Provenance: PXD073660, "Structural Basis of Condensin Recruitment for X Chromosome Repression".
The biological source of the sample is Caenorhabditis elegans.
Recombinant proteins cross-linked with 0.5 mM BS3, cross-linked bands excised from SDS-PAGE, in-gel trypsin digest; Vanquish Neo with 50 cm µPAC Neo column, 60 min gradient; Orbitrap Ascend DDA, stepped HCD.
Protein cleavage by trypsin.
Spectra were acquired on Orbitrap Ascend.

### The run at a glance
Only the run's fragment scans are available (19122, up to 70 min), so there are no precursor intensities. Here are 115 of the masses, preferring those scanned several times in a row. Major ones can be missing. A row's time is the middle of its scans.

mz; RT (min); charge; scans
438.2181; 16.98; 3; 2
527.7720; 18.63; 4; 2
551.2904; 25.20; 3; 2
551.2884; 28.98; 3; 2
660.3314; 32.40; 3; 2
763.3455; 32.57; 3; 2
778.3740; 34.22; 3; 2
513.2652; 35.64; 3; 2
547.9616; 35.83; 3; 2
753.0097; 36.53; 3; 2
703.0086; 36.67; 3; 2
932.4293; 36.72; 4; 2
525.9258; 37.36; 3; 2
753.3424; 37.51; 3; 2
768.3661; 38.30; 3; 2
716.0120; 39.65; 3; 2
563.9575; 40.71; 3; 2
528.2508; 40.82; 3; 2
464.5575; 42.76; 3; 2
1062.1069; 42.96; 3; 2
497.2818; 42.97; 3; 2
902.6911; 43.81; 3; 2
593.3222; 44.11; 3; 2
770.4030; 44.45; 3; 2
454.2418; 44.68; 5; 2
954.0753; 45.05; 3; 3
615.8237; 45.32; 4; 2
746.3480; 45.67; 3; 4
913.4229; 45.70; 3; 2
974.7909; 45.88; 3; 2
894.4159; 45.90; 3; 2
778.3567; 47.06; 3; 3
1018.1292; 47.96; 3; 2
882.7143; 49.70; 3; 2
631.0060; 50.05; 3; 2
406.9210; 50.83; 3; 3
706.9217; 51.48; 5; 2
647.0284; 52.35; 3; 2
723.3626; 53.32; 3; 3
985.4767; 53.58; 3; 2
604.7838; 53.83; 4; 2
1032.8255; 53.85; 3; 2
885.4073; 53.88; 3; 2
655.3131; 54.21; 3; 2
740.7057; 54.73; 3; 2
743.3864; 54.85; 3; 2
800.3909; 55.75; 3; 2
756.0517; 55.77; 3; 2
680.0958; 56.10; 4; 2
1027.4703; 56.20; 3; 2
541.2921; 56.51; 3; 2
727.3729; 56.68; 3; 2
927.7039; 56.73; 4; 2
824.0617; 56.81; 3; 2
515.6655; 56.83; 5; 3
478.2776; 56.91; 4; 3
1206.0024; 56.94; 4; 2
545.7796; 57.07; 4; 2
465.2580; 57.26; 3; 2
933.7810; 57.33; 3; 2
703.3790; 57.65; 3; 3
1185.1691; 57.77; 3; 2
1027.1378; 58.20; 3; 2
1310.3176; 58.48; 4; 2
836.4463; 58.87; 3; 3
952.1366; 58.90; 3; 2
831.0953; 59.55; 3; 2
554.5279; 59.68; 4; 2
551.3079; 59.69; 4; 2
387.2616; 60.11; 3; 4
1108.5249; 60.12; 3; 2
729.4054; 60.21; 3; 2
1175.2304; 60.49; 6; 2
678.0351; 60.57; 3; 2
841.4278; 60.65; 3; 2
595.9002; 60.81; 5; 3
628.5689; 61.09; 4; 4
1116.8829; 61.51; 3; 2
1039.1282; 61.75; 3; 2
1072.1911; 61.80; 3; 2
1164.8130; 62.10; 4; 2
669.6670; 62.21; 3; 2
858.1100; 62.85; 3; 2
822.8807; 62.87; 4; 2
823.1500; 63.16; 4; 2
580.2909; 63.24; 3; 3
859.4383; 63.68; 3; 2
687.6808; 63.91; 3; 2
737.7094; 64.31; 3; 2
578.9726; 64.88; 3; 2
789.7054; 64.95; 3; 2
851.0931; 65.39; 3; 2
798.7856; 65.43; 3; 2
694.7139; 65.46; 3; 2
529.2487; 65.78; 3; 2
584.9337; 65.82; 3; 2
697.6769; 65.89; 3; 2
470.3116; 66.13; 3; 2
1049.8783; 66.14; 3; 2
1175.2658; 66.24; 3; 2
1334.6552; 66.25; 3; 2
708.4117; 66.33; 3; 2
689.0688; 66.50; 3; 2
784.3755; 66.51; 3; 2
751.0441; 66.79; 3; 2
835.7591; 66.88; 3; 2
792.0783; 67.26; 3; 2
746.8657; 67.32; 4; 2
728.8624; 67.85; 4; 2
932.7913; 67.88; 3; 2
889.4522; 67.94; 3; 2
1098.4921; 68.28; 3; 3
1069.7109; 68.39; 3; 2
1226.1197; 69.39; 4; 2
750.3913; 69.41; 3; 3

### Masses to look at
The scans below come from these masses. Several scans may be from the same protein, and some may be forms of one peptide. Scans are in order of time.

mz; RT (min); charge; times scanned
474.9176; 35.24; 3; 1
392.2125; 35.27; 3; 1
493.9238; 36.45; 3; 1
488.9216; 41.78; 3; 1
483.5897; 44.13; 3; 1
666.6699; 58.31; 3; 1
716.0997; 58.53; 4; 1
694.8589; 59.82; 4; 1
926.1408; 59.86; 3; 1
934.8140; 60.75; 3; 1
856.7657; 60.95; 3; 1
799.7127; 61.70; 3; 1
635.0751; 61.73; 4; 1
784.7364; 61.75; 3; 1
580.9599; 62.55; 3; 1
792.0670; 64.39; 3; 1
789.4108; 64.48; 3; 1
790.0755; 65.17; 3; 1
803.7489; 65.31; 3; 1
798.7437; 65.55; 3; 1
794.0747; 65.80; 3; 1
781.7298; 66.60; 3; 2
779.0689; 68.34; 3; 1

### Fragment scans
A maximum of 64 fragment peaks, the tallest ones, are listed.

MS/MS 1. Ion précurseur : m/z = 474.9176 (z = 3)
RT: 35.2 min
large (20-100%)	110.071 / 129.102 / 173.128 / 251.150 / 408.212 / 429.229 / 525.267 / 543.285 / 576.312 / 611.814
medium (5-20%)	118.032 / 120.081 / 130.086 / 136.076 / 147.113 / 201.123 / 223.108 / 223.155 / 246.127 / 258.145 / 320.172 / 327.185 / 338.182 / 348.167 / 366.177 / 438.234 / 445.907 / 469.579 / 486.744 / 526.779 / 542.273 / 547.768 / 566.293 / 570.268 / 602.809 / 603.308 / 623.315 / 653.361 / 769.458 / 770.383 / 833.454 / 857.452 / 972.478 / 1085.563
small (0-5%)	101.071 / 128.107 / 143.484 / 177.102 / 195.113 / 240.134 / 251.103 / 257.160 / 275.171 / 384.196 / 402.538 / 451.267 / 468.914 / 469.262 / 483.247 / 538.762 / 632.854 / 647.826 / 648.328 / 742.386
Ranking: {"SIHLDGFKSYQK": "secure, 99%"}
Source protein: Mitotic chromosome and X-chromosome-associated protein mix-1 (mix-1, Q09591)
Marked peaks:
* 101.071 = Q immonium
* 110.071 = H immonium
* 120.081 = F immonium
* 129.102 = y1-H2O
* 130.086 = y1-NH3
* 136.076 = Y immonium
* 147.113 = y1
* 173.128 = a2
* 201.123 = b2
* 223.108 = internal SY-CO
* 223.155 = internal IH-CO
* 251.103 = internal SY
* 251.150 = internal IH
* 257.160 = y2-H2O
* 258.145 = y2-NH3
* 275.171 = y2
* 320.172 = b3-H2O
* 327.185 = y5++
* 338.182 = b3
* 366.177 = internal HLD
* 408.212 = y10+++
* 429.229 = y7++
* 438.234 = y3
* 445.907 = y11+++
* 451.267 = b4
* 468.914 = precursor-H2O+++
* 486.744 = y8++
* 525.267 = y4
* 543.285 = y9++
* 566.293 = b5
* 602.809 = y10-H2O++
* 611.814 = y10++
* 623.315 = b6
* 653.361 = y5
* 742.386 = a7
* 770.383 = b7
* 857.452 = y7
* 972.478 = y8
* 1085.563 = y9

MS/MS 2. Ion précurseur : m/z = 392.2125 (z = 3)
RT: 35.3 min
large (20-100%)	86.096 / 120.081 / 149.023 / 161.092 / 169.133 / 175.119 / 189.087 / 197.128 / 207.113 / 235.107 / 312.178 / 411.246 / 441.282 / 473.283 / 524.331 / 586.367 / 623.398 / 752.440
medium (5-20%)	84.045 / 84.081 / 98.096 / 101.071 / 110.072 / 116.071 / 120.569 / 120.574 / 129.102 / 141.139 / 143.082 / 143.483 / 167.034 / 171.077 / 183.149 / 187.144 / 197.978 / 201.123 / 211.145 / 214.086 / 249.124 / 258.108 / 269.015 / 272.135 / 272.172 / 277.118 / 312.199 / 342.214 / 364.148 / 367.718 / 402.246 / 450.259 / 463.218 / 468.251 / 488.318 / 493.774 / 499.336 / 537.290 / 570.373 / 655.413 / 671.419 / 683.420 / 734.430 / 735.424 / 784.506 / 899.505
Ranking: {"TSSFEVIVHR": "secure, 99%"}
Source protein: Zinc finger protein sdc-3 (sdc-3, P34706)
Marked peaks:
* 84.045 = E-H2O immonium
* 86.096 = L/I immonium
* 110.072 = H immonium
* 120.081 = F immonium
* 161.092 = a2
* 171.077 = b2-H2O
* 175.119 = y1
* 189.087 = b2
* 207.113 = internal SF-CO
* 235.107 = internal SF
* 249.124 = internal FE-CO
* 258.108 = b3-H2O
* 277.118 = internal FE
* 312.178 = y2
* 312.199 = y5++
* 364.148 = internal SFE
* 367.718 = y6-H2O++
* 411.246 = y3
* 450.259 = y7++
* 463.218 = internal SFEV
* 493.774 = y8++
* 524.331 = y4
* 537.290 = y9++
* 623.398 = y5
* 734.430 = y6-H2O
* 752.440 = y6
* 899.505 = y7

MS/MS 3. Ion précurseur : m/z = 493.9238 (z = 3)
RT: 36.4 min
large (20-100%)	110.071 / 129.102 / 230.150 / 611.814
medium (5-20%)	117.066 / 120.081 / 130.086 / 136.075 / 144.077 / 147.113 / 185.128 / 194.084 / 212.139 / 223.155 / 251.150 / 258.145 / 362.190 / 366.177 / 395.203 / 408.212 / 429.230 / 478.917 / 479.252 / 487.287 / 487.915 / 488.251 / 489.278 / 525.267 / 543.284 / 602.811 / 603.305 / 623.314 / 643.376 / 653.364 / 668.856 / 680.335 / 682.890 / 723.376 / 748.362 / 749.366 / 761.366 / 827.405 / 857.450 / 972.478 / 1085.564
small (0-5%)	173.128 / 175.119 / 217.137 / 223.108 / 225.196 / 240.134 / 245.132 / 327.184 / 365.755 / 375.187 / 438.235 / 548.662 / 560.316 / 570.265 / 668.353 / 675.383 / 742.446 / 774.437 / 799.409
Against scan 1, this peptide measures about 57.02 Da heavier. The peaks in common include that scan's y5++, y7, y7++, y8, y9, y9++, y10++ and y10+++. Moved by the same mass: scan 1's b2 to 258.145, b3 to 395.203, b5 to 623.314, b6 to 680.335, b7 to 827.405.
Ranking: {"(cam)-SIHLDGFKSYQK": "favoured, 80%", "something else": "outside chance, 20%"}
Source protein: Mitotic chromosome and X-chromosome-associated protein mix-1 (mix-1, Q09591), if the peptide is right
Marked peaks:
* 110.071 = H immonium
* 117.066 = a1
* 120.081 = F immonium
* 129.102 = y1-H2O
* 130.086 = y1-NH3
* 136.075 = Y immonium
* 147.113 = y1
* 223.155 = internal IH-CO
* 230.150 = a2
* 240.134 = b2-H2O
* 251.150 = internal IH
* 258.145 = b2
* 327.184 = y5++
* 366.177 = internal HLD
* 395.203 = b3
* 408.212 = y10+++
* 429.230 = y7++
* 438.235 = y3
* 487.915 = precursor-H2O+++
* 488.251 = precursor-NH3+++
* 525.267 = y4
* 543.284 = y9++
* 602.811 = y10-H2O++
* 603.305 = b10++
* 611.814 = y10++
* 623.314 = b5
* 653.364 = y5
* 668.353 = y11++
* 668.856 = y11++ isotope
* 680.335 = b6
* 799.409 = a7
* 827.405 = b7
* 857.450 = y7
* 972.478 = y8
* 1085.564 = y9

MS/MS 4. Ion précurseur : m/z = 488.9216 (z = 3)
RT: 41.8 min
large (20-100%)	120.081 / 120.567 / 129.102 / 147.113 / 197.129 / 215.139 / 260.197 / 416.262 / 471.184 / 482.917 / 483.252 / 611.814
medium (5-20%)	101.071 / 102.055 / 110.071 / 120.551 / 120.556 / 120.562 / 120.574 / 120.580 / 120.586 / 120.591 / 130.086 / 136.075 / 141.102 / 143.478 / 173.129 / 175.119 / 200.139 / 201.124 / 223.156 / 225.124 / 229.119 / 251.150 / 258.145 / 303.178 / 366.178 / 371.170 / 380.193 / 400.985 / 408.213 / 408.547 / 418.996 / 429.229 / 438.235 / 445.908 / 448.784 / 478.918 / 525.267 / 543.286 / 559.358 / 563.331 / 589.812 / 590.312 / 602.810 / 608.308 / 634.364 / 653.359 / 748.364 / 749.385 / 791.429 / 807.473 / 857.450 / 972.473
Against scan 1, the neutral mass is about 42.01 Da heavier. The peaks in common include scan 1's y5, y7, y7++, y8, y9++, y10++, y10+++ and y11+++. Moved by the same mass: scan 1's b3 to 380.193, b5 to 608.308.
Ranking: {"(ac)-SIHLDGFKSYQK": "probable, 85%", "something else": "outside chance, 15%"}
Source protein: Mitotic chromosome and X-chromosome-associated protein mix-1 (mix-1, Q09591)
Marked peaks:
* 101.071 = Q immonium
* 102.055 = a1
* 110.071 = H immonium
* 120.081 = F immonium
* 129.102 = y1-H2O
* 130.086 = y1-NH3
* 136.075 = Y immonium
* 147.113 = y1
* 201.124 = internal LD-CO
* 215.139 = a2
* 223.156 = internal IH-CO
* 225.124 = b2-H2O
* 229.119 = internal LD
* 251.150 = internal IH
* 258.145 = y2-NH3
* 366.178 = internal HLD
* 380.193 = b3
* 408.213 = y10+++
* 408.547 = y10+++ isotope
* 429.229 = y7++
* 438.235 = y3
* 445.908 = y11+++
* 482.917 = precursor-H2O+++
* 483.252 = precursor-H2O+++ isotope
* 525.267 = y4
* 543.286 = y9++
* 602.810 = y10-H2O++
* 608.308 = b5
* 611.814 = y10++
* 653.359 = y5
* 857.450 = y7
* 972.473 = y8

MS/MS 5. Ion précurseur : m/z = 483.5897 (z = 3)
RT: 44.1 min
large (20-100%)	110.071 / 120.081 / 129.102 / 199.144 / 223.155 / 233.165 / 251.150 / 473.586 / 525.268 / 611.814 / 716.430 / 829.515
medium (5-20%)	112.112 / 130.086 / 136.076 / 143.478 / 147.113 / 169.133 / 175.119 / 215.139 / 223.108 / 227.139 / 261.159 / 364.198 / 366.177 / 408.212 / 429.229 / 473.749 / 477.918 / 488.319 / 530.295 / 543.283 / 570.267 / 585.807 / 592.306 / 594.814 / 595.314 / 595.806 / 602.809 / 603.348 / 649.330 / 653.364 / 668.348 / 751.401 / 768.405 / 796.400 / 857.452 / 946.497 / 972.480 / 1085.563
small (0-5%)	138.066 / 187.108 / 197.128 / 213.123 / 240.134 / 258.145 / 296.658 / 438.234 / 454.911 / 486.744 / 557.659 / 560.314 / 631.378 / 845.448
Against scan 1, the neutral mass is about 26.02 Da heavier. Shared peaks include that scan's y7, y7++, y8, y8++, y9, y9++, y10++ and y10+++. Moved by the same mass: scan 1's b2 to 227.139, b3 to 364.198, b5 to 592.306, b6 to 649.330, b7 to 796.400.
Ranking: {"(+26)-SIHLDGFKSYQK": "favoured, 75%", "something else": "outside chance, 25%"}
Source protein: Mitotic chromosome and X-chromosome-associated protein mix-1 (mix-1, Q09591), if the peptide is right
Marked peaks:
* 110.071 = H immonium
* 120.081 = F immonium
* 129.102 = y1-H2O
* 130.086 = y1-NH3
* 136.076 = Y immonium
* 147.113 = y1
* 199.144 = a2
* 223.155 = internal IH-CO
* 227.139 = b2
* 251.150 = internal IH
* 258.145 = y2-NH3
* 296.658 = b5++
* 364.198 = b3
* 366.177 = internal HLD
* 408.212 = y10+++
* 429.229 = y7++
* 438.234 = y3
* 477.918 = precursor-NH3+++
* 486.744 = y8++
* 525.268 = y4
* 543.283 = y9++
* 592.306 = b5
* 602.809 = y10-H2O++
* 611.814 = y10++
* 649.330 = b6
* 653.364 = y5
* 768.405 = a7
* 796.400 = b7
* 857.452 = y7
* 972.480 = y8
* 1085.563 = y9

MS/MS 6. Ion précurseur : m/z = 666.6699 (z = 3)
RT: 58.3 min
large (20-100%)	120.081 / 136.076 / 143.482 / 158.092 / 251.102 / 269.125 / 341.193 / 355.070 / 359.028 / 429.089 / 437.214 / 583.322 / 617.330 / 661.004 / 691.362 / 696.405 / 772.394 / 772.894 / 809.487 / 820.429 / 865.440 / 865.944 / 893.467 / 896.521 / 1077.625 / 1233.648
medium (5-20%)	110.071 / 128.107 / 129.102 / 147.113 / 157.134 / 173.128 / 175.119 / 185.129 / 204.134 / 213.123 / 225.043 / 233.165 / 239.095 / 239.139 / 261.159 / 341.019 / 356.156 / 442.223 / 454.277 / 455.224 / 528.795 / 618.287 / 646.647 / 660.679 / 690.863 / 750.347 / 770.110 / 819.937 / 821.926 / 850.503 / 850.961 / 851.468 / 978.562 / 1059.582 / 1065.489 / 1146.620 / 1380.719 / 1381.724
Ranking: {"(+26)-NQSVYFSSYSLLELHGK": "probable, 90%"}
Source protein: Zinc finger protein sdc-3 (sdc-3, P34706)
Marked peaks:
* 110.071 = H immonium
* 120.081 = F immonium
* 129.102 = y1-H2O
* 136.076 = Y immonium
* 147.113 = y1
* 204.134 = y2
* 251.102 = internal SY
* 269.125 = b2
* 341.193 = y3
* 356.156 = b3
* 437.214 = b4-H2O
* 454.277 = y4
* 455.224 = b4
* 583.322 = y5
* 617.330 = y11++
* 618.287 = b5
* 661.004 = precursor-NH3+++
* 690.863 = y12++
* 691.362 = y12++ isotope
* 696.405 = y6
* 772.394 = y13++
* 772.894 = y13++ isotope
* 809.487 = y7
* 821.926 = y14++
* 865.440 = y15++
* 865.944 = y15++ isotope
* 896.521 = y8
* 1059.582 = y9
* 1146.620 = y10
* 1233.648 = y11
* 1380.719 = y12
* 1381.724 = y12 isotope

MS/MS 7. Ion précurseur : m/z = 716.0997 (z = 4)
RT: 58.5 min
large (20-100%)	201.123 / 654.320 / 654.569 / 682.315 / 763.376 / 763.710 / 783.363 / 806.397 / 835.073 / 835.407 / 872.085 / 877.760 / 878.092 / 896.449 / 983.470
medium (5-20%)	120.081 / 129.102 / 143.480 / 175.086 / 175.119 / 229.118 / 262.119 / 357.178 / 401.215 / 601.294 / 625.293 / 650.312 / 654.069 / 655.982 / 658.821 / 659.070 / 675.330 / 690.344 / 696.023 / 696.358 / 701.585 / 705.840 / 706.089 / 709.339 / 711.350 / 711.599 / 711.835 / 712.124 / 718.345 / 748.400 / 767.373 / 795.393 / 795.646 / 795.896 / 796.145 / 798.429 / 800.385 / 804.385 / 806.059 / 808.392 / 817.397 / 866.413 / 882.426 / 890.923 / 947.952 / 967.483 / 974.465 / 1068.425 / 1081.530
Ranking: {"SYQKHTDILDFSPTFNAITGYNGSGK": "probable, 90%"}
Source protein: Mitotic chromosome and X-chromosome-associated protein mix-1 (mix-1, Q09591)
Marked peaks:
* 120.081 = F immonium
* 129.102 = y1-H2O
* 601.294 = b10++
* 625.293 = y6
* 655.982 = b17+++
* 682.315 = y7
* 709.339 = b12-H2O++
* 711.599 = precursor-H2O++++
* 711.835 = precursor-NH3++++
* 718.345 = b12++
* 783.363 = y8
* 808.392 = b14-H2O++
* 817.397 = b14++
* 890.923 = b15++
* 896.449 = y9
* 947.952 = b16++
* 967.483 = y10
* 974.465 = b17-H2O++
* 983.470 = b17++
* 1081.530 = y11

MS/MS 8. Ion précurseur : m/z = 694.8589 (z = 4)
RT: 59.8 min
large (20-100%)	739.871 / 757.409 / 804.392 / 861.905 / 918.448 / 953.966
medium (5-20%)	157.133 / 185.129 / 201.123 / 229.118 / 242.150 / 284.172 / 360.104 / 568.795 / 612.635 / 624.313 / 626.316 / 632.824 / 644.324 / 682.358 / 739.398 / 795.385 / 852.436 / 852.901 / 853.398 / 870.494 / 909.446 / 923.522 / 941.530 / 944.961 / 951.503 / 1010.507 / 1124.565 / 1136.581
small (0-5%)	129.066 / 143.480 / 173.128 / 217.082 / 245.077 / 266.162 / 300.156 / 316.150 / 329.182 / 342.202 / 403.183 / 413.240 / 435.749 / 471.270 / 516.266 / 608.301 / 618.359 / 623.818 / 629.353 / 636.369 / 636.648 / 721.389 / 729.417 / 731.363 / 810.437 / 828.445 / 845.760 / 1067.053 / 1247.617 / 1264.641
Ranking: {"AGLSSIDLLALDEDVQGQVSESHKHK": "secure, 99%"}
Source protein: Zinc finger protein sdc-3 (sdc-3, P34706)
Marked peaks:
* 129.066 = b2
* 157.133 = internal LA-CO
* 173.128 = internal LS-CO
* 185.129 = internal LA
* 201.123 = internal LS
* 217.082 = internal SE
* 229.118 = internal ID
* 242.150 = b3
* 245.077 = internal DE
* 266.162 = y2-H2O
* 284.172 = y2
* 300.156 = internal ALD
* 316.150 = internal SID
* 329.182 = b4
* 342.202 = internal IDL
* 360.104 = internal DED
* 403.183 = internal SSID
* 413.240 = internal DLLA
* 568.795 = y10++
* 612.635 = y16+++
* 623.818 = y11-H2O++
* 624.313 = y11-NH3++
* 626.316 = b7-H2O
* 632.824 = y11++
* 644.324 = b7
* 682.358 = y12++
* 729.417 = a8
* 731.363 = y13-NH3++
* 739.398 = b8-H2O
* 739.871 = y13++
* 757.409 = b8
* 795.385 = y14-H2O++
* 804.392 = y14++
* 845.760 = y23+++
* 852.436 = y7
* 852.901 = y15-H2O++
* 853.398 = y15-NH3++
* 861.905 = y15++
* 870.494 = b9
* 909.446 = y16-H2O++
* 918.448 = y16++
* 923.522 = b10-H2O
* 941.530 = b10
* 944.961 = y17-H2O++
* 951.503 = y8
* 953.966 = y17++
* 1010.507 = y18++
* 1067.053 = y19++
* 1124.565 = y20++
* 1136.581 = y10
* 1247.617 = y11-NH3
* 1264.641 = y11

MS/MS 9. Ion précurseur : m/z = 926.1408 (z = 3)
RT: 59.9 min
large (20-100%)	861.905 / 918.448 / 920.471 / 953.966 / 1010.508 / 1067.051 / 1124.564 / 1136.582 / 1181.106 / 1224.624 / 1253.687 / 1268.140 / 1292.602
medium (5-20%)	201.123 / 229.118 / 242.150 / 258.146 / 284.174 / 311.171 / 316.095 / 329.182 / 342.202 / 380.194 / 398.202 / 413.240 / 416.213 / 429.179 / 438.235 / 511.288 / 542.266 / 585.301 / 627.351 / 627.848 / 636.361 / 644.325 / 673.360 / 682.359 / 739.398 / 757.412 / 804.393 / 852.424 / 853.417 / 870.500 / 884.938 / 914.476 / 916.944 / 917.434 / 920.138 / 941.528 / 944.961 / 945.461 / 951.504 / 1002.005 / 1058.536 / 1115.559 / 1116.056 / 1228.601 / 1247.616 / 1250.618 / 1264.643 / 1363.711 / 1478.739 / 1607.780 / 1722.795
Same neutral mass as scan 8, in a different charge state and at about the same time. The peaks in common include that scan's y12++, y14++, y15++, y16++, y17++, y18++, y19++ and y20++.
Ranking: {"AGLSSIDLLALDEDVQGQVSESHKHK": "secure, 99%"}
Source protein: Zinc finger protein sdc-3 (sdc-3, P34706)
Marked peaks:
* 201.123 = internal LS
* 229.118 = internal ID
* 242.150 = b3
* 258.146 = internal GLS
* 284.174 = y2
* 311.171 = b4-H2O
* 329.182 = b4
* 342.202 = internal IDL
* 398.202 = b5-H2O
* 413.240 = internal DLLA
* 416.213 = b5
* 511.288 = b6-H2O
* 636.361 = y5
* 644.325 = b7
* 673.360 = y12-H2O++
* 682.359 = y12++
* 739.398 = b8-H2O
* 757.412 = b8
* 804.393 = y14++
* 852.424 = y7
* 861.905 = y15++
* 870.500 = b9
* 918.448 = y16++
* 920.138 = precursor-H2O+++
* 920.471 = precursor-NH3+++
* 941.528 = b10
* 944.961 = y17-H2O++
* 945.461 = y17-NH3++
* 951.504 = y8
* 953.966 = y17++
* 1002.005 = y18-NH3++
* 1010.508 = y18++
* 1058.536 = y19-NH3++
* 1067.051 = y19++
* 1115.559 = y20-H2O++
* 1116.056 = y20-NH3++
* 1124.564 = y20++
* 1136.582 = y10
* 1181.106 = y21++
* 1224.624 = y22++
* 1247.616 = y11-NH3
* 1264.643 = y11
* 1268.140 = y23++
* 1363.711 = y12
* 1478.739 = y13
* 1607.780 = y14
* 1722.795 = y15

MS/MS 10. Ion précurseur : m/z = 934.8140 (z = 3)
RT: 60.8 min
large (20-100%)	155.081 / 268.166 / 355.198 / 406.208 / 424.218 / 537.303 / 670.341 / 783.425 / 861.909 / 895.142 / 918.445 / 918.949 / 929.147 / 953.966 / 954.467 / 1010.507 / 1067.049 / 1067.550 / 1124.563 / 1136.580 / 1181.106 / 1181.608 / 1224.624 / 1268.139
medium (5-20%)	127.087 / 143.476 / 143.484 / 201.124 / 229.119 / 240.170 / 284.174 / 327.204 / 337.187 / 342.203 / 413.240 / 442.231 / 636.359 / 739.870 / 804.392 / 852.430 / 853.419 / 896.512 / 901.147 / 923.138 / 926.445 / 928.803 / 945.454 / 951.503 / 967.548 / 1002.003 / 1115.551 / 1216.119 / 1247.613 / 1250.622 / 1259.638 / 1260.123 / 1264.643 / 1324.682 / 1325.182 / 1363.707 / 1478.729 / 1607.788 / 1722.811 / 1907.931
Relative to scan 8, this peptide measures about 26.01 Da heavier. Recurring here: scan 8's y13++, y14++, y15++, y16++, y17++, y18++, y19++ and y20++. Shifted by that mass: scan 8's b2 to 155.081, b3 to 268.166, b4 to 355.198, b7 to 670.341, b8 to 783.425.
Ranking: {"(+26)-AGLSSIDLLALDEDVQGQVSESHKHK": "probable, 85%", "something else": "outside chance, 15%"}
Source protein: Zinc finger protein sdc-3 (sdc-3, P34706)
Marked peaks:
* 127.087 = a2
* 155.081 = b2
* 201.124 = internal LS
* 229.119 = internal ID
* 240.170 = a3
* 268.166 = b3
* 284.174 = y2
* 327.204 = a4
* 337.187 = b4-H2O
* 342.203 = internal IDL
* 355.198 = b4
* 413.240 = internal DLLA
* 424.218 = b5-H2O
* 442.231 = b5
* 537.303 = b6-H2O
* 636.359 = y5
* 670.341 = b7
* 739.870 = y13++
* 783.425 = b8
* 804.392 = y14++
* 852.430 = y7
* 861.909 = y15++
* 896.512 = b9
* 918.445 = y16++
* 918.949 = y16++ isotope
* 928.803 = precursor-H2O+++
* 929.147 = precursor-NH3+++
* 945.454 = y17-NH3++
* 951.503 = y8
* 953.966 = y17++
* 954.467 = y17++ isotope
* 967.548 = b10
* 1002.003 = y18-NH3++
* 1010.507 = y18++
* 1067.049 = y19++
* 1067.550 = y19++ isotope
* 1115.551 = y20-H2O++
* 1124.563 = y20++
* 1136.580 = y10
* 1181.106 = y21++
* 1181.608 = y21++ isotope
* 1216.119 = y22-NH3++
* 1224.624 = y22++
* 1247.613 = y11-NH3
* 1260.123 = b24++
* 1264.643 = y11
* 1268.139 = y23++
* 1363.707 = y12
* 1478.729 = y13
* 1607.788 = y14
* 1722.811 = y15

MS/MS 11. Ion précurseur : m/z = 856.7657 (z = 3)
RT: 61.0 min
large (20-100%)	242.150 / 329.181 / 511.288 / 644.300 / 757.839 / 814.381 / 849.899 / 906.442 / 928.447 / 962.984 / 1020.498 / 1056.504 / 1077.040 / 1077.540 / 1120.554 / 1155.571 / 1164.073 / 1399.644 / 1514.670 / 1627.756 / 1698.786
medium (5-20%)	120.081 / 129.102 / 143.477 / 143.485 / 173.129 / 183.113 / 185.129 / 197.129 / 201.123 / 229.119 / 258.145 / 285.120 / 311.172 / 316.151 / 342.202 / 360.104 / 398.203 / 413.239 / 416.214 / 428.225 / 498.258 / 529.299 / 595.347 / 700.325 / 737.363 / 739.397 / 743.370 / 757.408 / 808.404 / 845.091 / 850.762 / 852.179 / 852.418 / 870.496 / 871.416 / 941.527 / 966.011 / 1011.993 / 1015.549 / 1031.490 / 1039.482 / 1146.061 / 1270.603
Relative to scan 9, the neutral mass is about 208.13 Da lighter. Shared peaks include that scan's b3, b4, b5, b8, b9 and b10. Shifted by that mass: that scan's y5 to 428.225 (y3 here), y7 to 644.300 (y5 here), y8 to 743.370 (y6 here), y10 to 928.447 (y8 here), y11 to 1056.504 (y9 here).
Ranking: {"AGLSSIDLLALDEDVQGQVSESH(cam)K": "favoured, 70%", "something else": "outside chance, 30%"}
Source protein: Zinc finger protein sdc-3 (sdc-3, P34706), if the peptide is right
Marked peaks:
* 129.102 = y1-H2O
* 173.129 = internal LS-CO
* 183.113 = internal LS-H2O
* 185.129 = internal LA
* 201.123 = internal LS
* 229.119 = internal ID
* 242.150 = b3
* 258.145 = internal GLS
* 311.172 = b4-H2O
* 316.151 = internal SID
* 329.181 = b4
* 342.202 = internal IDL
* 360.104 = internal DED
* 398.203 = b5-H2O
* 413.239 = internal DLLA
* 416.214 = b5
* 428.225 = y3
* 511.288 = b6-H2O
* 529.299 = b6
* 644.300 = y5
* 700.325 = y12++
* 739.397 = b8-H2O
* 743.370 = y6
* 757.408 = b8
* 757.839 = y13++
* 814.381 = y14++
* 849.899 = y15++
* 850.762 = precursor-H2O+++
* 870.496 = b9
* 906.442 = y16++
* 928.447 = y8
* 941.527 = b10
* 962.984 = y17++
* 1011.993 = y18-NH3++
* 1020.498 = y18++
* 1039.482 = y9-NH3
* 1056.504 = y9
* 1077.040 = y19++
* 1077.540 = y19++ isotope
* 1120.554 = y20++
* 1155.571 = y10
* 1164.073 = y21++
* 1270.603 = y11
* 1399.644 = y12
* 1514.670 = y13
* 1627.756 = y14
* 1698.786 = y15

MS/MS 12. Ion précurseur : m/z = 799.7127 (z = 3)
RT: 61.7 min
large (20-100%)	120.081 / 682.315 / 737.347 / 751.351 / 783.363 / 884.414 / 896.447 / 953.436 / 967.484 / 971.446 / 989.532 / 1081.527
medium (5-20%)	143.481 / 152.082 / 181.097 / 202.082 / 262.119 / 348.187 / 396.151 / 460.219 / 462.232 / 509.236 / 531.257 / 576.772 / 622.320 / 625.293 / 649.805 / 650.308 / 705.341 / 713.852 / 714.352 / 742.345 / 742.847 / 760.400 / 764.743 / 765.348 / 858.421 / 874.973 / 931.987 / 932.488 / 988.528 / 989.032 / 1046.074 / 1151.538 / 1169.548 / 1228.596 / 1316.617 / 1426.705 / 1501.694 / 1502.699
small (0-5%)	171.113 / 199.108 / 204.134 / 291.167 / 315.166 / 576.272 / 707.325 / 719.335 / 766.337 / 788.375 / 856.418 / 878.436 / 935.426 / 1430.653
Ranking: unassigned

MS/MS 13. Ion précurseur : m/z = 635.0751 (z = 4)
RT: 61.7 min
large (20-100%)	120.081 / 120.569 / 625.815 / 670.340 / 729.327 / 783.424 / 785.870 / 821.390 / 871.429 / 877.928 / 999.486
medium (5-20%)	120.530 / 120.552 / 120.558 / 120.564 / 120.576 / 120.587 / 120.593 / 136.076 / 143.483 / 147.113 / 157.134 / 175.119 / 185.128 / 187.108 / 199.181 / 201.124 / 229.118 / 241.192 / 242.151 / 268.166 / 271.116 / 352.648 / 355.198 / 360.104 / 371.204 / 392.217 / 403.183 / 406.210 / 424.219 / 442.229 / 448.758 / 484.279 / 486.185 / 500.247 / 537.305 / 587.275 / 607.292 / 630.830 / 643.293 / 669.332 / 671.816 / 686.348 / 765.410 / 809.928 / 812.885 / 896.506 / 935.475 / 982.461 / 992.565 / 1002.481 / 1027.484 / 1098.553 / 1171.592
Compared with scan 10, the neutral mass is about 265.15 Da lighter. The peaks in common include scan 10's b3, b4, b5, b7, b8 and b9. Moved by the same mass: that scan's y5 to 371.204 (y3 here), y7 to 587.275 (y5 here), y8 to 686.348 (y6 here), y10 to 871.429 (y8 here), y11 to 999.486 (y9 here).
Ranking: {"(+26)-AGLSSIDLLALDEDVQGQVSESHK": "uncertain, 60%", "something else": "uncertain, 40%"}
Source protein: Zinc finger protein sdc-3 (sdc-3, P34706), if the peptide is right
Marked peaks:
* 147.113 = y1
* 157.134 = internal LA-CO
* 185.128 = internal LA
* 187.108 = internal VS
* 201.124 = internal LS
* 229.118 = internal ID
* 268.166 = b3
* 355.198 = b4
* 360.104 = internal DED
* 371.204 = y3
* 403.183 = internal SSID
* 424.219 = b5-H2O
* 442.229 = b5
* 500.247 = y4
* 537.305 = b6-H2O
* 587.275 = y5
* 607.292 = y11++
* 670.340 = b7
* 671.816 = y12++
* 686.348 = y6
* 729.327 = y13++
* 765.410 = b8-H2O
* 783.424 = b8
* 785.870 = y14++
* 821.390 = y15++
* 871.429 = y8
* 877.928 = y16++
* 896.506 = b9
* 982.461 = y9-NH3
* 999.486 = y9
* 1098.553 = y10

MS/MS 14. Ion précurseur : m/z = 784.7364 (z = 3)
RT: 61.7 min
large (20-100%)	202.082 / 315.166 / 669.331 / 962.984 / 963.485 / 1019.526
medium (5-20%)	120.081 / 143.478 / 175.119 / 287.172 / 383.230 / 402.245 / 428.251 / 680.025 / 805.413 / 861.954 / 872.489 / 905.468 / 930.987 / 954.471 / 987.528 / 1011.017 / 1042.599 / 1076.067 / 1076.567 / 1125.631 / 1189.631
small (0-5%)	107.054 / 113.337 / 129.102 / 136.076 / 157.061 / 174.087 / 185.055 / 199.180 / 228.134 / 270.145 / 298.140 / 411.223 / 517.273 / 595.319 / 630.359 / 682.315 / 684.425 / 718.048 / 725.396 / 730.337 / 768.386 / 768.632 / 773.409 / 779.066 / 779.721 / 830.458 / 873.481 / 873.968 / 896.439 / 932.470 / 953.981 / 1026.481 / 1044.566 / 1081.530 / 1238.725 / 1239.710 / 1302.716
Ranking: {"SNILDSIC(cam)FIM(ox)GINKLDNIR": "secure, 99%"}
Source protein: Mitotic chromosome and X-chromosome-associated protein mix-1 (mix-1, Q09591)
Marked peaks:
* 120.081 = F immonium
* 174.087 = a2
* 175.119 = y1
* 185.055 = b2-NH3
* 202.082 = b2
* 228.134 = internal NI
* 287.172 = a3
* 298.140 = b3-NH3
* 315.166 = b3
* 402.245 = y3
* 411.223 = b4-NH3
* 428.251 = b4
* 517.273 = y4
* 595.319 = y10++
* 630.359 = y5
* 725.396 = y12++
* 773.409 = y13-CH4SO++
* 779.066 = precursor-NH3+++
* 805.413 = y13++
* 861.954 = y14++
* 872.489 = y7
* 905.468 = y15++
* 930.987 = y16-CH4SO++
* 953.981 = y16-H2O++
* 954.471 = y16-NH3++
* 962.984 = y16++
* 963.485 = y16++ isotope
* 987.528 = y17-CH4SO++
* 1011.017 = y17-NH3++
* 1019.526 = y17++
* 1042.599 = y9
* 1076.067 = y18++
* 1076.567 = y18++ isotope
* 1125.631 = y10-CH4SO
* 1189.631 = y10
* 1238.725 = y11-CH4SO
* 1302.716 = y11

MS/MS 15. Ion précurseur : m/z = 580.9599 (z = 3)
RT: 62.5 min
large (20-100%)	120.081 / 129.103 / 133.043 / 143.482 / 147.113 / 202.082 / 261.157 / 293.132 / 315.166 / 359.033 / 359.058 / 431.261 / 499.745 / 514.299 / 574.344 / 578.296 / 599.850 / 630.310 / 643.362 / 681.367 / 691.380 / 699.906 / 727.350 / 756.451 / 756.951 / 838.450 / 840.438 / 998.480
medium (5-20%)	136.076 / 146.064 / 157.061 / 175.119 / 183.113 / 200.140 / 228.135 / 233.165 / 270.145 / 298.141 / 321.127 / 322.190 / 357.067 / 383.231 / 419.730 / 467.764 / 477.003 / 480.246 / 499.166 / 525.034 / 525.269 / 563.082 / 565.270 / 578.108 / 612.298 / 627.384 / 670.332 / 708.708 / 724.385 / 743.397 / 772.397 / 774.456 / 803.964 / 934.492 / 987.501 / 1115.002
Relative to scan 14, this peptide measures about 611.33 Da lighter. The peaks in common include scan 14's b2 and b3. Moved by the same mass, divided by the ion's charge: scan 14's y7 to 261.157 (y2 here), y9 to 431.261 (y4 here), y10 to 578.296 (y5 here), y11 to 691.380 (y6 here), y12++ to 419.730 (y7++ here).
Ranking: {"SNILDSIC(cam)FIM(ox)GINK": "secure, 99%"}
Source protein: Mitotic chromosome and X-chromosome-associated protein mix-1 (mix-1, Q09591)
Marked peaks:
* 120.081 = F immonium
* 129.103 = y1-H2O
* 133.043 = C(cam) immonium
* 147.113 = y1
* 202.082 = b2
* 261.157 = y2
* 298.141 = b3-NH3
* 315.166 = b3
* 419.730 = y7++
* 431.261 = y4
* 499.745 = y8++
* 514.299 = y5-CH4SO
* 525.269 = b5-H2O
* 578.296 = y5
* 612.298 = b6-H2O
* 627.384 = y6-CH4SO
* 630.310 = b6
* 691.380 = y6
* 743.397 = b7
* 774.456 = y7-CH4SO
* 838.450 = y7
* 998.480 = y8

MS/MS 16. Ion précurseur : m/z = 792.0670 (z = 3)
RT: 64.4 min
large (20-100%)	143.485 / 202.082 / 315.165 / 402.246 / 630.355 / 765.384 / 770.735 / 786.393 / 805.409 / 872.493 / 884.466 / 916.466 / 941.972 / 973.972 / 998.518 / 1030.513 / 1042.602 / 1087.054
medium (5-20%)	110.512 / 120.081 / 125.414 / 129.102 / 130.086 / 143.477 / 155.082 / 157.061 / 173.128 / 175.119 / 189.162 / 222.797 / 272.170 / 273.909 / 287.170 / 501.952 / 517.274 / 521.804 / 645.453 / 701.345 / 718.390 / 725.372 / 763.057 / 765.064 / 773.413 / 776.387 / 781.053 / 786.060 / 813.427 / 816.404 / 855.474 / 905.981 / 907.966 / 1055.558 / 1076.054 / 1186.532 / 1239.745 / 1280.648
Compared with scan 14, this peptide measures about 21.99 Da heavier. Recurring here: scan 14's b3, y1, y3, y4, y5, y7, y9 and y13++. Shifted by that mass, divided by the ion's charge: that scan's y16++ to 973.972, y17++ to 1030.513, y18++ to 1087.054.
Ranking: {"SNILDSIC(cam)FIM(ox)GINKLDNIR with a sodium ion in place of a proton (+21.982 Da); the site is not settled": "probable, 90%"}
Source protein: Mitotic chromosome and X-chromosome-associated protein mix-1 (mix-1, Q09591)
Marked peaks:
* 120.081 = F immonium
* 175.119 = y1
* 202.082 = b2
* 287.170 = a3
* 315.165 = b3
* 402.246 = y3
* 517.274 = y4
* 521.804 = y9++
* 630.355 = y5
* 763.057 = y19+++
* 765.384 = b7
* 770.735 = precursor-CH4SO+++
* 773.413 = y13-CH4SO++
* 786.060 = precursor-H2O+++
* 786.393 = precursor-NH3+++
* 805.409 = y13++
* 855.474 = y7-NH3
* 872.493 = y7
* 941.972 = y16-CH4SO++
* 973.972 = y16++
* 998.518 = y17-CH4SO++
* 1030.513 = y17++
* 1042.602 = y9
* 1087.054 = y18++

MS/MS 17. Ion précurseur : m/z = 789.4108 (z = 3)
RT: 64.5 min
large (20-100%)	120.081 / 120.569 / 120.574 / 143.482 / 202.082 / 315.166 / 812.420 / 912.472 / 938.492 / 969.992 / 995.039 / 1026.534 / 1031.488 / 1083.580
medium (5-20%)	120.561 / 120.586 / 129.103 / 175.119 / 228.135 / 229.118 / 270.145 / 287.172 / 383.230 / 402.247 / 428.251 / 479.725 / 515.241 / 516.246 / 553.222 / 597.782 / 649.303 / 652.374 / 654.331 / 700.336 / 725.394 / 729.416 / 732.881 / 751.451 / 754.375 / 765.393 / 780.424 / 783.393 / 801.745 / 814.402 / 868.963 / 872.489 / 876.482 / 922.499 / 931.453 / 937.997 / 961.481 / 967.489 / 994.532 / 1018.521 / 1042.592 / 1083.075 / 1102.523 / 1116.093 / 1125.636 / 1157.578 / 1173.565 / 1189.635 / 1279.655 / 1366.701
Against scan 14, the neutral mass is about 14.02 Da heavier. The peaks in common include scan 14's b3, b4, y1, y3, y7, y9, y10 and y12++. Moved by the same mass, divided by the ion's charge: scan 14's y13++ to 812.420, y14++ to 868.963, y15++ to 912.472, y16++ to 969.992, y17++ to 1026.534.
Ranking: {"SNILDSIC(pam)FIM(ox)GINKLDNIR": "favoured, 75%", "something else": "outside chance, 25%"}
Source protein: Mitotic chromosome and X-chromosome-associated protein mix-1 (mix-1, Q09591), if the peptide is right
Marked peaks:
* 120.081 = F immonium
* 175.119 = y1
* 202.082 = b2
* 228.135 = internal NI
* 229.118 = internal LD
* 287.172 = a3
* 315.166 = b3
* 402.247 = y3
* 428.251 = b4
* 725.394 = y12++
* 780.424 = y13-CH4SO++
* 812.420 = y13++
* 868.963 = y14++
* 872.489 = y7
* 912.472 = y15++
* 937.997 = y16-CH4SO++
* 938.492 = y16-CH4SO++ isotope
* 961.481 = y16-NH3++
* 969.992 = y16++
* 994.532 = y17-CH4SO++
* 995.039 = y17-CH4SO++ isotope
* 1026.534 = y17++
* 1042.592 = y9
* 1083.075 = y18++
* 1083.580 = y18++ isotope
* 1125.636 = y10-CH4SO
* 1189.635 = y10

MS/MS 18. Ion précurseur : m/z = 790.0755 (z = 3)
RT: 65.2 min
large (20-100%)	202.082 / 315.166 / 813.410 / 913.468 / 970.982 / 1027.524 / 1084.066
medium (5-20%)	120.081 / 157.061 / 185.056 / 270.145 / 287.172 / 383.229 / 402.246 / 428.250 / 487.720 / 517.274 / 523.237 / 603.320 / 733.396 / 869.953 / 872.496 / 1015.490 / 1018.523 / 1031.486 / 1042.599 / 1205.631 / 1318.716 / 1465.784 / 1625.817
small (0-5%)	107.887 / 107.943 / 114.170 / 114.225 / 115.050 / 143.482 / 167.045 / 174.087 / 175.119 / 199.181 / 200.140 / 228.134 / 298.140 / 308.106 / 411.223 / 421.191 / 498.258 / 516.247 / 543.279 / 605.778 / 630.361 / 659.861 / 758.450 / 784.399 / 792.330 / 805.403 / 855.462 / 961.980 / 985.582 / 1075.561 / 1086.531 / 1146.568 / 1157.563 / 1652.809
Relative to scan 14, this peptide measures about 16.02 Da heavier. The peaks in common include that scan's b3, b4, y1, y3, y4, y5, y7 and y9. Moved by the same mass, divided by the ion's charge: that scan's y10 to 1205.631, y10++ to 603.320, y11 to 1318.716, y12++ to 733.396, y13++ to 813.410.
Ranking: {"SNILDSIC(cam)FIM(diox)GINKLDNIR": "probable, 90%"}
Source protein: Mitotic chromosome and X-chromosome-associated protein mix-1 (mix-1, Q09591)
Marked peaks:
* 120.081 = F immonium
* 174.087 = a2
* 175.119 = y1
* 185.056 = b2-NH3
* 200.140 = internal NI-CO
* 202.082 = b2
* 228.134 = internal NI
* 287.172 = a3
* 298.140 = b3-NH3
* 308.106 = internal C(cam)F
* 315.166 = b3
* 402.246 = y3
* 411.223 = b4-NH3
* 421.191 = internal IC(cam)F
* 428.250 = b4
* 517.274 = y4
* 543.279 = b5
* 603.320 = y10++
* 630.361 = y5
* 659.861 = y11++
* 733.396 = y12++
* 758.450 = y6
* 784.399 = precursor-NH3+++
* 813.410 = y13++
* 855.462 = y7-NH3
* 869.953 = y14++
* 872.496 = y7
* 913.468 = y15++
* 961.980 = y16-H2O++
* 970.982 = y16++
* 985.582 = y8
* 1018.523 = y17-H2O++
* 1027.524 = y17++
* 1042.599 = y9
* 1075.561 = y18-NH3++
* 1084.066 = y18++
* 1205.631 = y10
* 1318.716 = y11
* 1465.784 = y12
* 1625.817 = y13

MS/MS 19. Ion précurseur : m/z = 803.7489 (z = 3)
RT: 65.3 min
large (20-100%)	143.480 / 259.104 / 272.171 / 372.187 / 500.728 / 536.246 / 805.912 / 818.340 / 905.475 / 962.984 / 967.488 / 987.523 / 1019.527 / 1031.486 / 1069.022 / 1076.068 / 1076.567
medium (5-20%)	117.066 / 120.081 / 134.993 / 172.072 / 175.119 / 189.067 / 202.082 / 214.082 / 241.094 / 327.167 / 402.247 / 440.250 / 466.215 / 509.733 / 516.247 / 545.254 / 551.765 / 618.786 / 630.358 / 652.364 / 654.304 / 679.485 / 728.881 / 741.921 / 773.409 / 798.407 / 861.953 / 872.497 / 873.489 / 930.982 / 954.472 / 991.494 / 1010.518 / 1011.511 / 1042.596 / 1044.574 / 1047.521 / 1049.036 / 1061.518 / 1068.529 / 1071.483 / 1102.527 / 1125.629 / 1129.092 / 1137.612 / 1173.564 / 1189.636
Compared with scan 14, the neutral mass is about 57.04 Da heavier. Shared peaks include scan 14's y7, y9, y10, y14++, y15++, y16++, y17++ and y18++.
Ranking: {"(cam)-SNILDSIC(cam)FIM(ox)GINKLDNIR": "favoured, 70%", "something else": "outside chance, 30%"}
Source protein: Mitotic chromosome and X-chromosome-associated protein mix-1 (mix-1, Q09591), if the peptide is right
Marked peaks:
* 117.066 = a1
* 120.081 = F immonium
* 175.119 = y1
* 241.094 = b2-H2O
* 259.104 = b2
* 372.187 = b3
* 402.247 = y3
* 630.358 = y5
* 861.953 = y14++
* 872.497 = y7
* 905.475 = y15++
* 930.982 = y16-CH4SO++
* 954.472 = y16-NH3++
* 962.984 = y16++
* 987.523 = y17-CH4SO++
* 1010.518 = y17-H2O++
* 1019.527 = y17++
* 1042.596 = y9
* 1061.518 = b18++
* 1076.068 = y18++
* 1076.567 = y18++ isotope
* 1189.636 = y10

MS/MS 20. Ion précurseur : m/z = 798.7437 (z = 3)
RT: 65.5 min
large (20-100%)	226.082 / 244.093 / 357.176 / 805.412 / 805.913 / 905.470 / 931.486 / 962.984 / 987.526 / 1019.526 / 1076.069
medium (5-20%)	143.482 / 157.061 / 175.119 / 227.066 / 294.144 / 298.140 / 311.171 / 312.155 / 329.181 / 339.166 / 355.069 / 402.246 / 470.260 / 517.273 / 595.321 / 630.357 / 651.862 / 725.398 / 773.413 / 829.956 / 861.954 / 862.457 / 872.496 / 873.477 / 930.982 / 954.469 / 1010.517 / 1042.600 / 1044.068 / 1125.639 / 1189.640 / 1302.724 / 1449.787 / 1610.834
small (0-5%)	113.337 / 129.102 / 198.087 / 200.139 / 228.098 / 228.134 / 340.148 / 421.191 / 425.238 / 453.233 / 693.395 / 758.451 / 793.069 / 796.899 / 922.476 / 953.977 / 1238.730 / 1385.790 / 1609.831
Compared with scan 14, the neutral mass is about 42.02 Da heavier. Shared peaks include scan 14's y11, y12++, y13++, y14++, y15++, y16++, y17++ and y18++. Shifted by that mass: that scan's b4 to 470.260.
Ranking: {"(ac)-SNILDSIC(cam)FIM(ox)GINKLDNIR": "uncertain, 55%", "something else": "uncertain, 45%"}
Source protein: Mitotic chromosome and X-chromosome-associated protein mix-1 (mix-1, Q09591), if the peptide is right
Marked peaks:
* 175.119 = y1
* 200.139 = internal NI-CO
* 226.082 = b2-H2O
* 227.066 = b2-NH3
* 228.134 = internal NI
* 244.093 = b2
* 329.181 = a3
* 339.166 = b3-H2O
* 340.148 = b3-NH3
* 357.176 = b3
* 402.246 = y3
* 421.191 = internal IC(cam)F
* 453.233 = b4-NH3
* 470.260 = b4
* 517.273 = y4
* 595.321 = y10++
* 630.357 = y5
* 651.862 = y11++
* 693.395 = y12-CH4SO++
* 725.398 = y12++
* 758.451 = y6
* 773.413 = y13-CH4SO++
* 793.069 = precursor-NH3+++
* 796.899 = y13-NH3++
* 805.412 = y13++
* 805.913 = y13++ isotope
* 829.956 = y14-CH4SO++
* 861.954 = y14++
* 862.457 = y14++ isotope
* 872.496 = y7
* 873.477 = y15-CH4SO++
* 905.470 = y15++
* 930.982 = y16-CH4SO++
* 931.486 = y16-CH4SO++ isotope
* 953.977 = y16-H2O++
* 954.469 = y16-NH3++
* 962.984 = y16++
* 987.526 = y17-CH4SO++
* 1010.517 = y17-H2O++
* 1019.526 = y17++
* 1042.600 = y9
* 1044.068 = y18-CH4SO++
* 1076.069 = y18++
* 1125.639 = y10-CH4SO
* 1189.640 = y10
* 1302.724 = y11
* 1385.790 = y12-CH4SO
* 1449.787 = y12
* 1609.831 = y13
* 1610.834 = y13 isotope

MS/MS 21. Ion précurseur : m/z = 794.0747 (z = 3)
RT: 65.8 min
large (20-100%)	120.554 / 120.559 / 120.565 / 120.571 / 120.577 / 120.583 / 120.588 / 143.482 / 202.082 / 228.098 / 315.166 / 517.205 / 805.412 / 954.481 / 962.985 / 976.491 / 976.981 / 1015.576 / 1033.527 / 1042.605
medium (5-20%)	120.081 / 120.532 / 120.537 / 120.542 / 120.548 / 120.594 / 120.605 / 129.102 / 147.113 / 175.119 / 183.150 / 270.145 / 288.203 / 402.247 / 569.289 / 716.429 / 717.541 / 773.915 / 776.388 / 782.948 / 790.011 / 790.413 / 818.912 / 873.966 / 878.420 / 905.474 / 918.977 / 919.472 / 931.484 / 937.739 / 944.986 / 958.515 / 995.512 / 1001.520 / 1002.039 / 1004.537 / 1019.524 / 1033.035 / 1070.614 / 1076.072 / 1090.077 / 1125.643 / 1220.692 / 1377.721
Ranking: {"SNILDS(fo)IC(cam)FIM(ox)GINKLDNIR": "outside chance, 35%", "something else": "favoured, 65%"}
Source protein: Mitotic chromosome and X-chromosome-associated protein mix-1 (mix-1, Q09591), if the peptide is right
Marked peaks:
* 120.081 = F immonium
* 175.119 = y1
* 202.082 = b2
* 288.203 = y2
* 315.166 = b3
* 402.247 = y3
* 805.412 = y13++
* 919.472 = y15++
* 944.986 = y16-CH4SO++
* 976.981 = y16++
* 1001.520 = y17-CH4SO++
* 1033.527 = y17++
* 1042.605 = y9
* 1090.077 = y18++
* 1125.643 = y10-CH4SO

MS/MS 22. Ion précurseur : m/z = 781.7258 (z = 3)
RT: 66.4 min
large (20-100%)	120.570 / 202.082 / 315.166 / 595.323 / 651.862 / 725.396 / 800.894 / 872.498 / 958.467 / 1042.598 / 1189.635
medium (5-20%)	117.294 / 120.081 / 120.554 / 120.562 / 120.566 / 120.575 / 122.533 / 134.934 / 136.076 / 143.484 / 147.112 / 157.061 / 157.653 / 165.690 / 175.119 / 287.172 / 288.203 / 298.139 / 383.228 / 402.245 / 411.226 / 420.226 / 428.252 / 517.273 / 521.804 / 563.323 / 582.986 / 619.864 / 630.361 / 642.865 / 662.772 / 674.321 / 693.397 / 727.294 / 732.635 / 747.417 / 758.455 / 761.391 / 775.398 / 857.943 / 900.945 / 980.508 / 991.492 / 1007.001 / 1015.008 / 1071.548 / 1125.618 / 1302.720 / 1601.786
Against scan 14, this peptide measures about 9.03 Da lighter. Shared peaks include that scan's y4, y5, y7, y9, y10, y10++, y11 and y12++. Moved by the same mass, divided by the ion's charge: scan 14's y13++ to 800.894, y15++ to 900.945, y16++ to 958.467, y17++ to 1015.008, y18++ to 1071.548.
Ranking: {"SNILDSIC(triox)FIM(ox)GINKLDNIR": "probable, 90%"}
Source protein: Mitotic chromosome and X-chromosome-associated protein mix-1 (mix-1, Q09591)
Marked peaks:
* 120.081 = F immonium
* 175.119 = y1
* 202.082 = b2
* 287.172 = a3
* 288.203 = y2
* 298.139 = b3-NH3
* 315.166 = b3
* 402.245 = y3
* 411.226 = b4-NH3
* 428.252 = b4
* 517.273 = y4
* 521.804 = y9++
* 563.323 = y10-CH4SO++
* 595.323 = y10++
* 619.864 = y11-CH4SO++
* 630.361 = y5
* 642.865 = y11-H2O++
* 651.862 = y11++
* 693.397 = y12-CH4SO++
* 725.396 = y12++
* 758.455 = y6
* 800.894 = y13++
* 872.498 = y7
* 900.945 = y15++
* 958.467 = y16++
* 1015.008 = y17++
* 1042.598 = y9
* 1071.548 = y18++
* 1189.635 = y10
* 1302.720 = y11

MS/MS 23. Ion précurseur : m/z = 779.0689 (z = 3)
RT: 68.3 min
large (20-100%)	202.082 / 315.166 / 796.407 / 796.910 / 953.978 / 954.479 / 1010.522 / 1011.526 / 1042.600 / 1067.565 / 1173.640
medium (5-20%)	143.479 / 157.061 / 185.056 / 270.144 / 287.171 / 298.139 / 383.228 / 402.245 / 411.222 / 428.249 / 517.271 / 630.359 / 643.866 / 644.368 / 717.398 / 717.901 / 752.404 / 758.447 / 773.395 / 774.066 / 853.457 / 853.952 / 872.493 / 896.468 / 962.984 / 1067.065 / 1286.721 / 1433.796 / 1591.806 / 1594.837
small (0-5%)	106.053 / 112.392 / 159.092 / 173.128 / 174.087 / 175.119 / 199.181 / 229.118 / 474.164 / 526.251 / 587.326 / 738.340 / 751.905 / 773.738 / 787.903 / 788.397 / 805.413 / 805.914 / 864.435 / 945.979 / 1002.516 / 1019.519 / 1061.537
Ranking: no peptide assigned

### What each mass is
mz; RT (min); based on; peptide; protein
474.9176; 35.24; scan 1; SIHLDGFKSYQK; mix-1
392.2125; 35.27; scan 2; TSSFEVIVHR; sdc-3
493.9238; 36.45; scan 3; (cam)-SIHLDGFKSYQK (uncertain); mix-1, if the peptide is right
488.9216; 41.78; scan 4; (ac)-SIHLDGFKSYQK; mix-1
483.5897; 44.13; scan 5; (+26)-SIHLDGFKSYQK (uncertain); mix-1, if the peptide is right
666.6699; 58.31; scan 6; (+26)-NQSVYFSSYSLLELHGK; sdc-3
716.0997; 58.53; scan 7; SYQKHTDILDFSPTFNAITGYNGSGK; mix-1
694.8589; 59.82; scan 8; AGLSSIDLLALDEDVQGQVSESHKHK; sdc-3
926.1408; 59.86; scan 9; AGLSSIDLLALDEDVQGQVSESHKHK; sdc-3
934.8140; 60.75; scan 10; (+26)-AGLSSIDLLALDEDVQGQVSESHKHK; sdc-3
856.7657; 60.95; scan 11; AGLSSIDLLALDEDVQGQVSESH(cam)K (uncertain); sdc-3, if the peptide is right
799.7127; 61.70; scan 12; unlabelled; -
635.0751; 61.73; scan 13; (+26)-AGLSSIDLLALDEDVQGQVSESHK (uncertain); sdc-3, if the peptide is right
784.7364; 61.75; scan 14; SNILDSIC(cam)FIM(ox)GINKLDNIR; mix-1
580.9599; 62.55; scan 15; SNILDSIC(cam)FIM(ox)GINK; mix-1
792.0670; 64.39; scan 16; SNILDSIC(cam)FIM(ox)GINKLDNIR + a sodium ion in place of a proton (+21.982 Da) (site open); mix-1
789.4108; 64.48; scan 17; SNILDSIC(pam)FIM(ox)GINKLDNIR (uncertain); mix-1, if the peptide is right
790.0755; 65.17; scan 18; SNILDSIC(cam)FIM(diox)GINKLDNIR; mix-1
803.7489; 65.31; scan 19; (cam)-SNILDSIC(cam)FIM(ox)GINKLDNIR (uncertain); mix-1, if the peptide is right
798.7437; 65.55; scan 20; (ac)-SNILDSIC(cam)FIM(ox)GINKLDNIR (uncertain); mix-1, if the peptide is right
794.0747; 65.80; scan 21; SNILDS(fo)IC(cam)FIM(ox)GINKLDNIR (only a guess); mix-1, if the peptide is right
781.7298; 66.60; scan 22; SNILDSIC(triox)FIM(ox)GINKLDNIR; mix-1
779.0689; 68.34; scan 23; unlabelled; -

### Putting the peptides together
- Scans 1, 4, 7, 14, 15, 16, 18 and 22: 4 peptides of Mitotic chromosome and X-chromosome-associated protein mix-1 (mix-1, Q09591). These scans cover residues 5-58 of its 1244 residues. Scans 3, 5, 17, 19, 20 and 21 may belong here too.
- Scans 2, 6, 8, 9 and 10: 3 peptides of Zinc finger protein sdc-3 (sdc-3, P34706). These scans cover residues 2054-2079, 2087-2103 and 2127-2136 of its 2150 residues. Scans 11 and 13 may belong here too.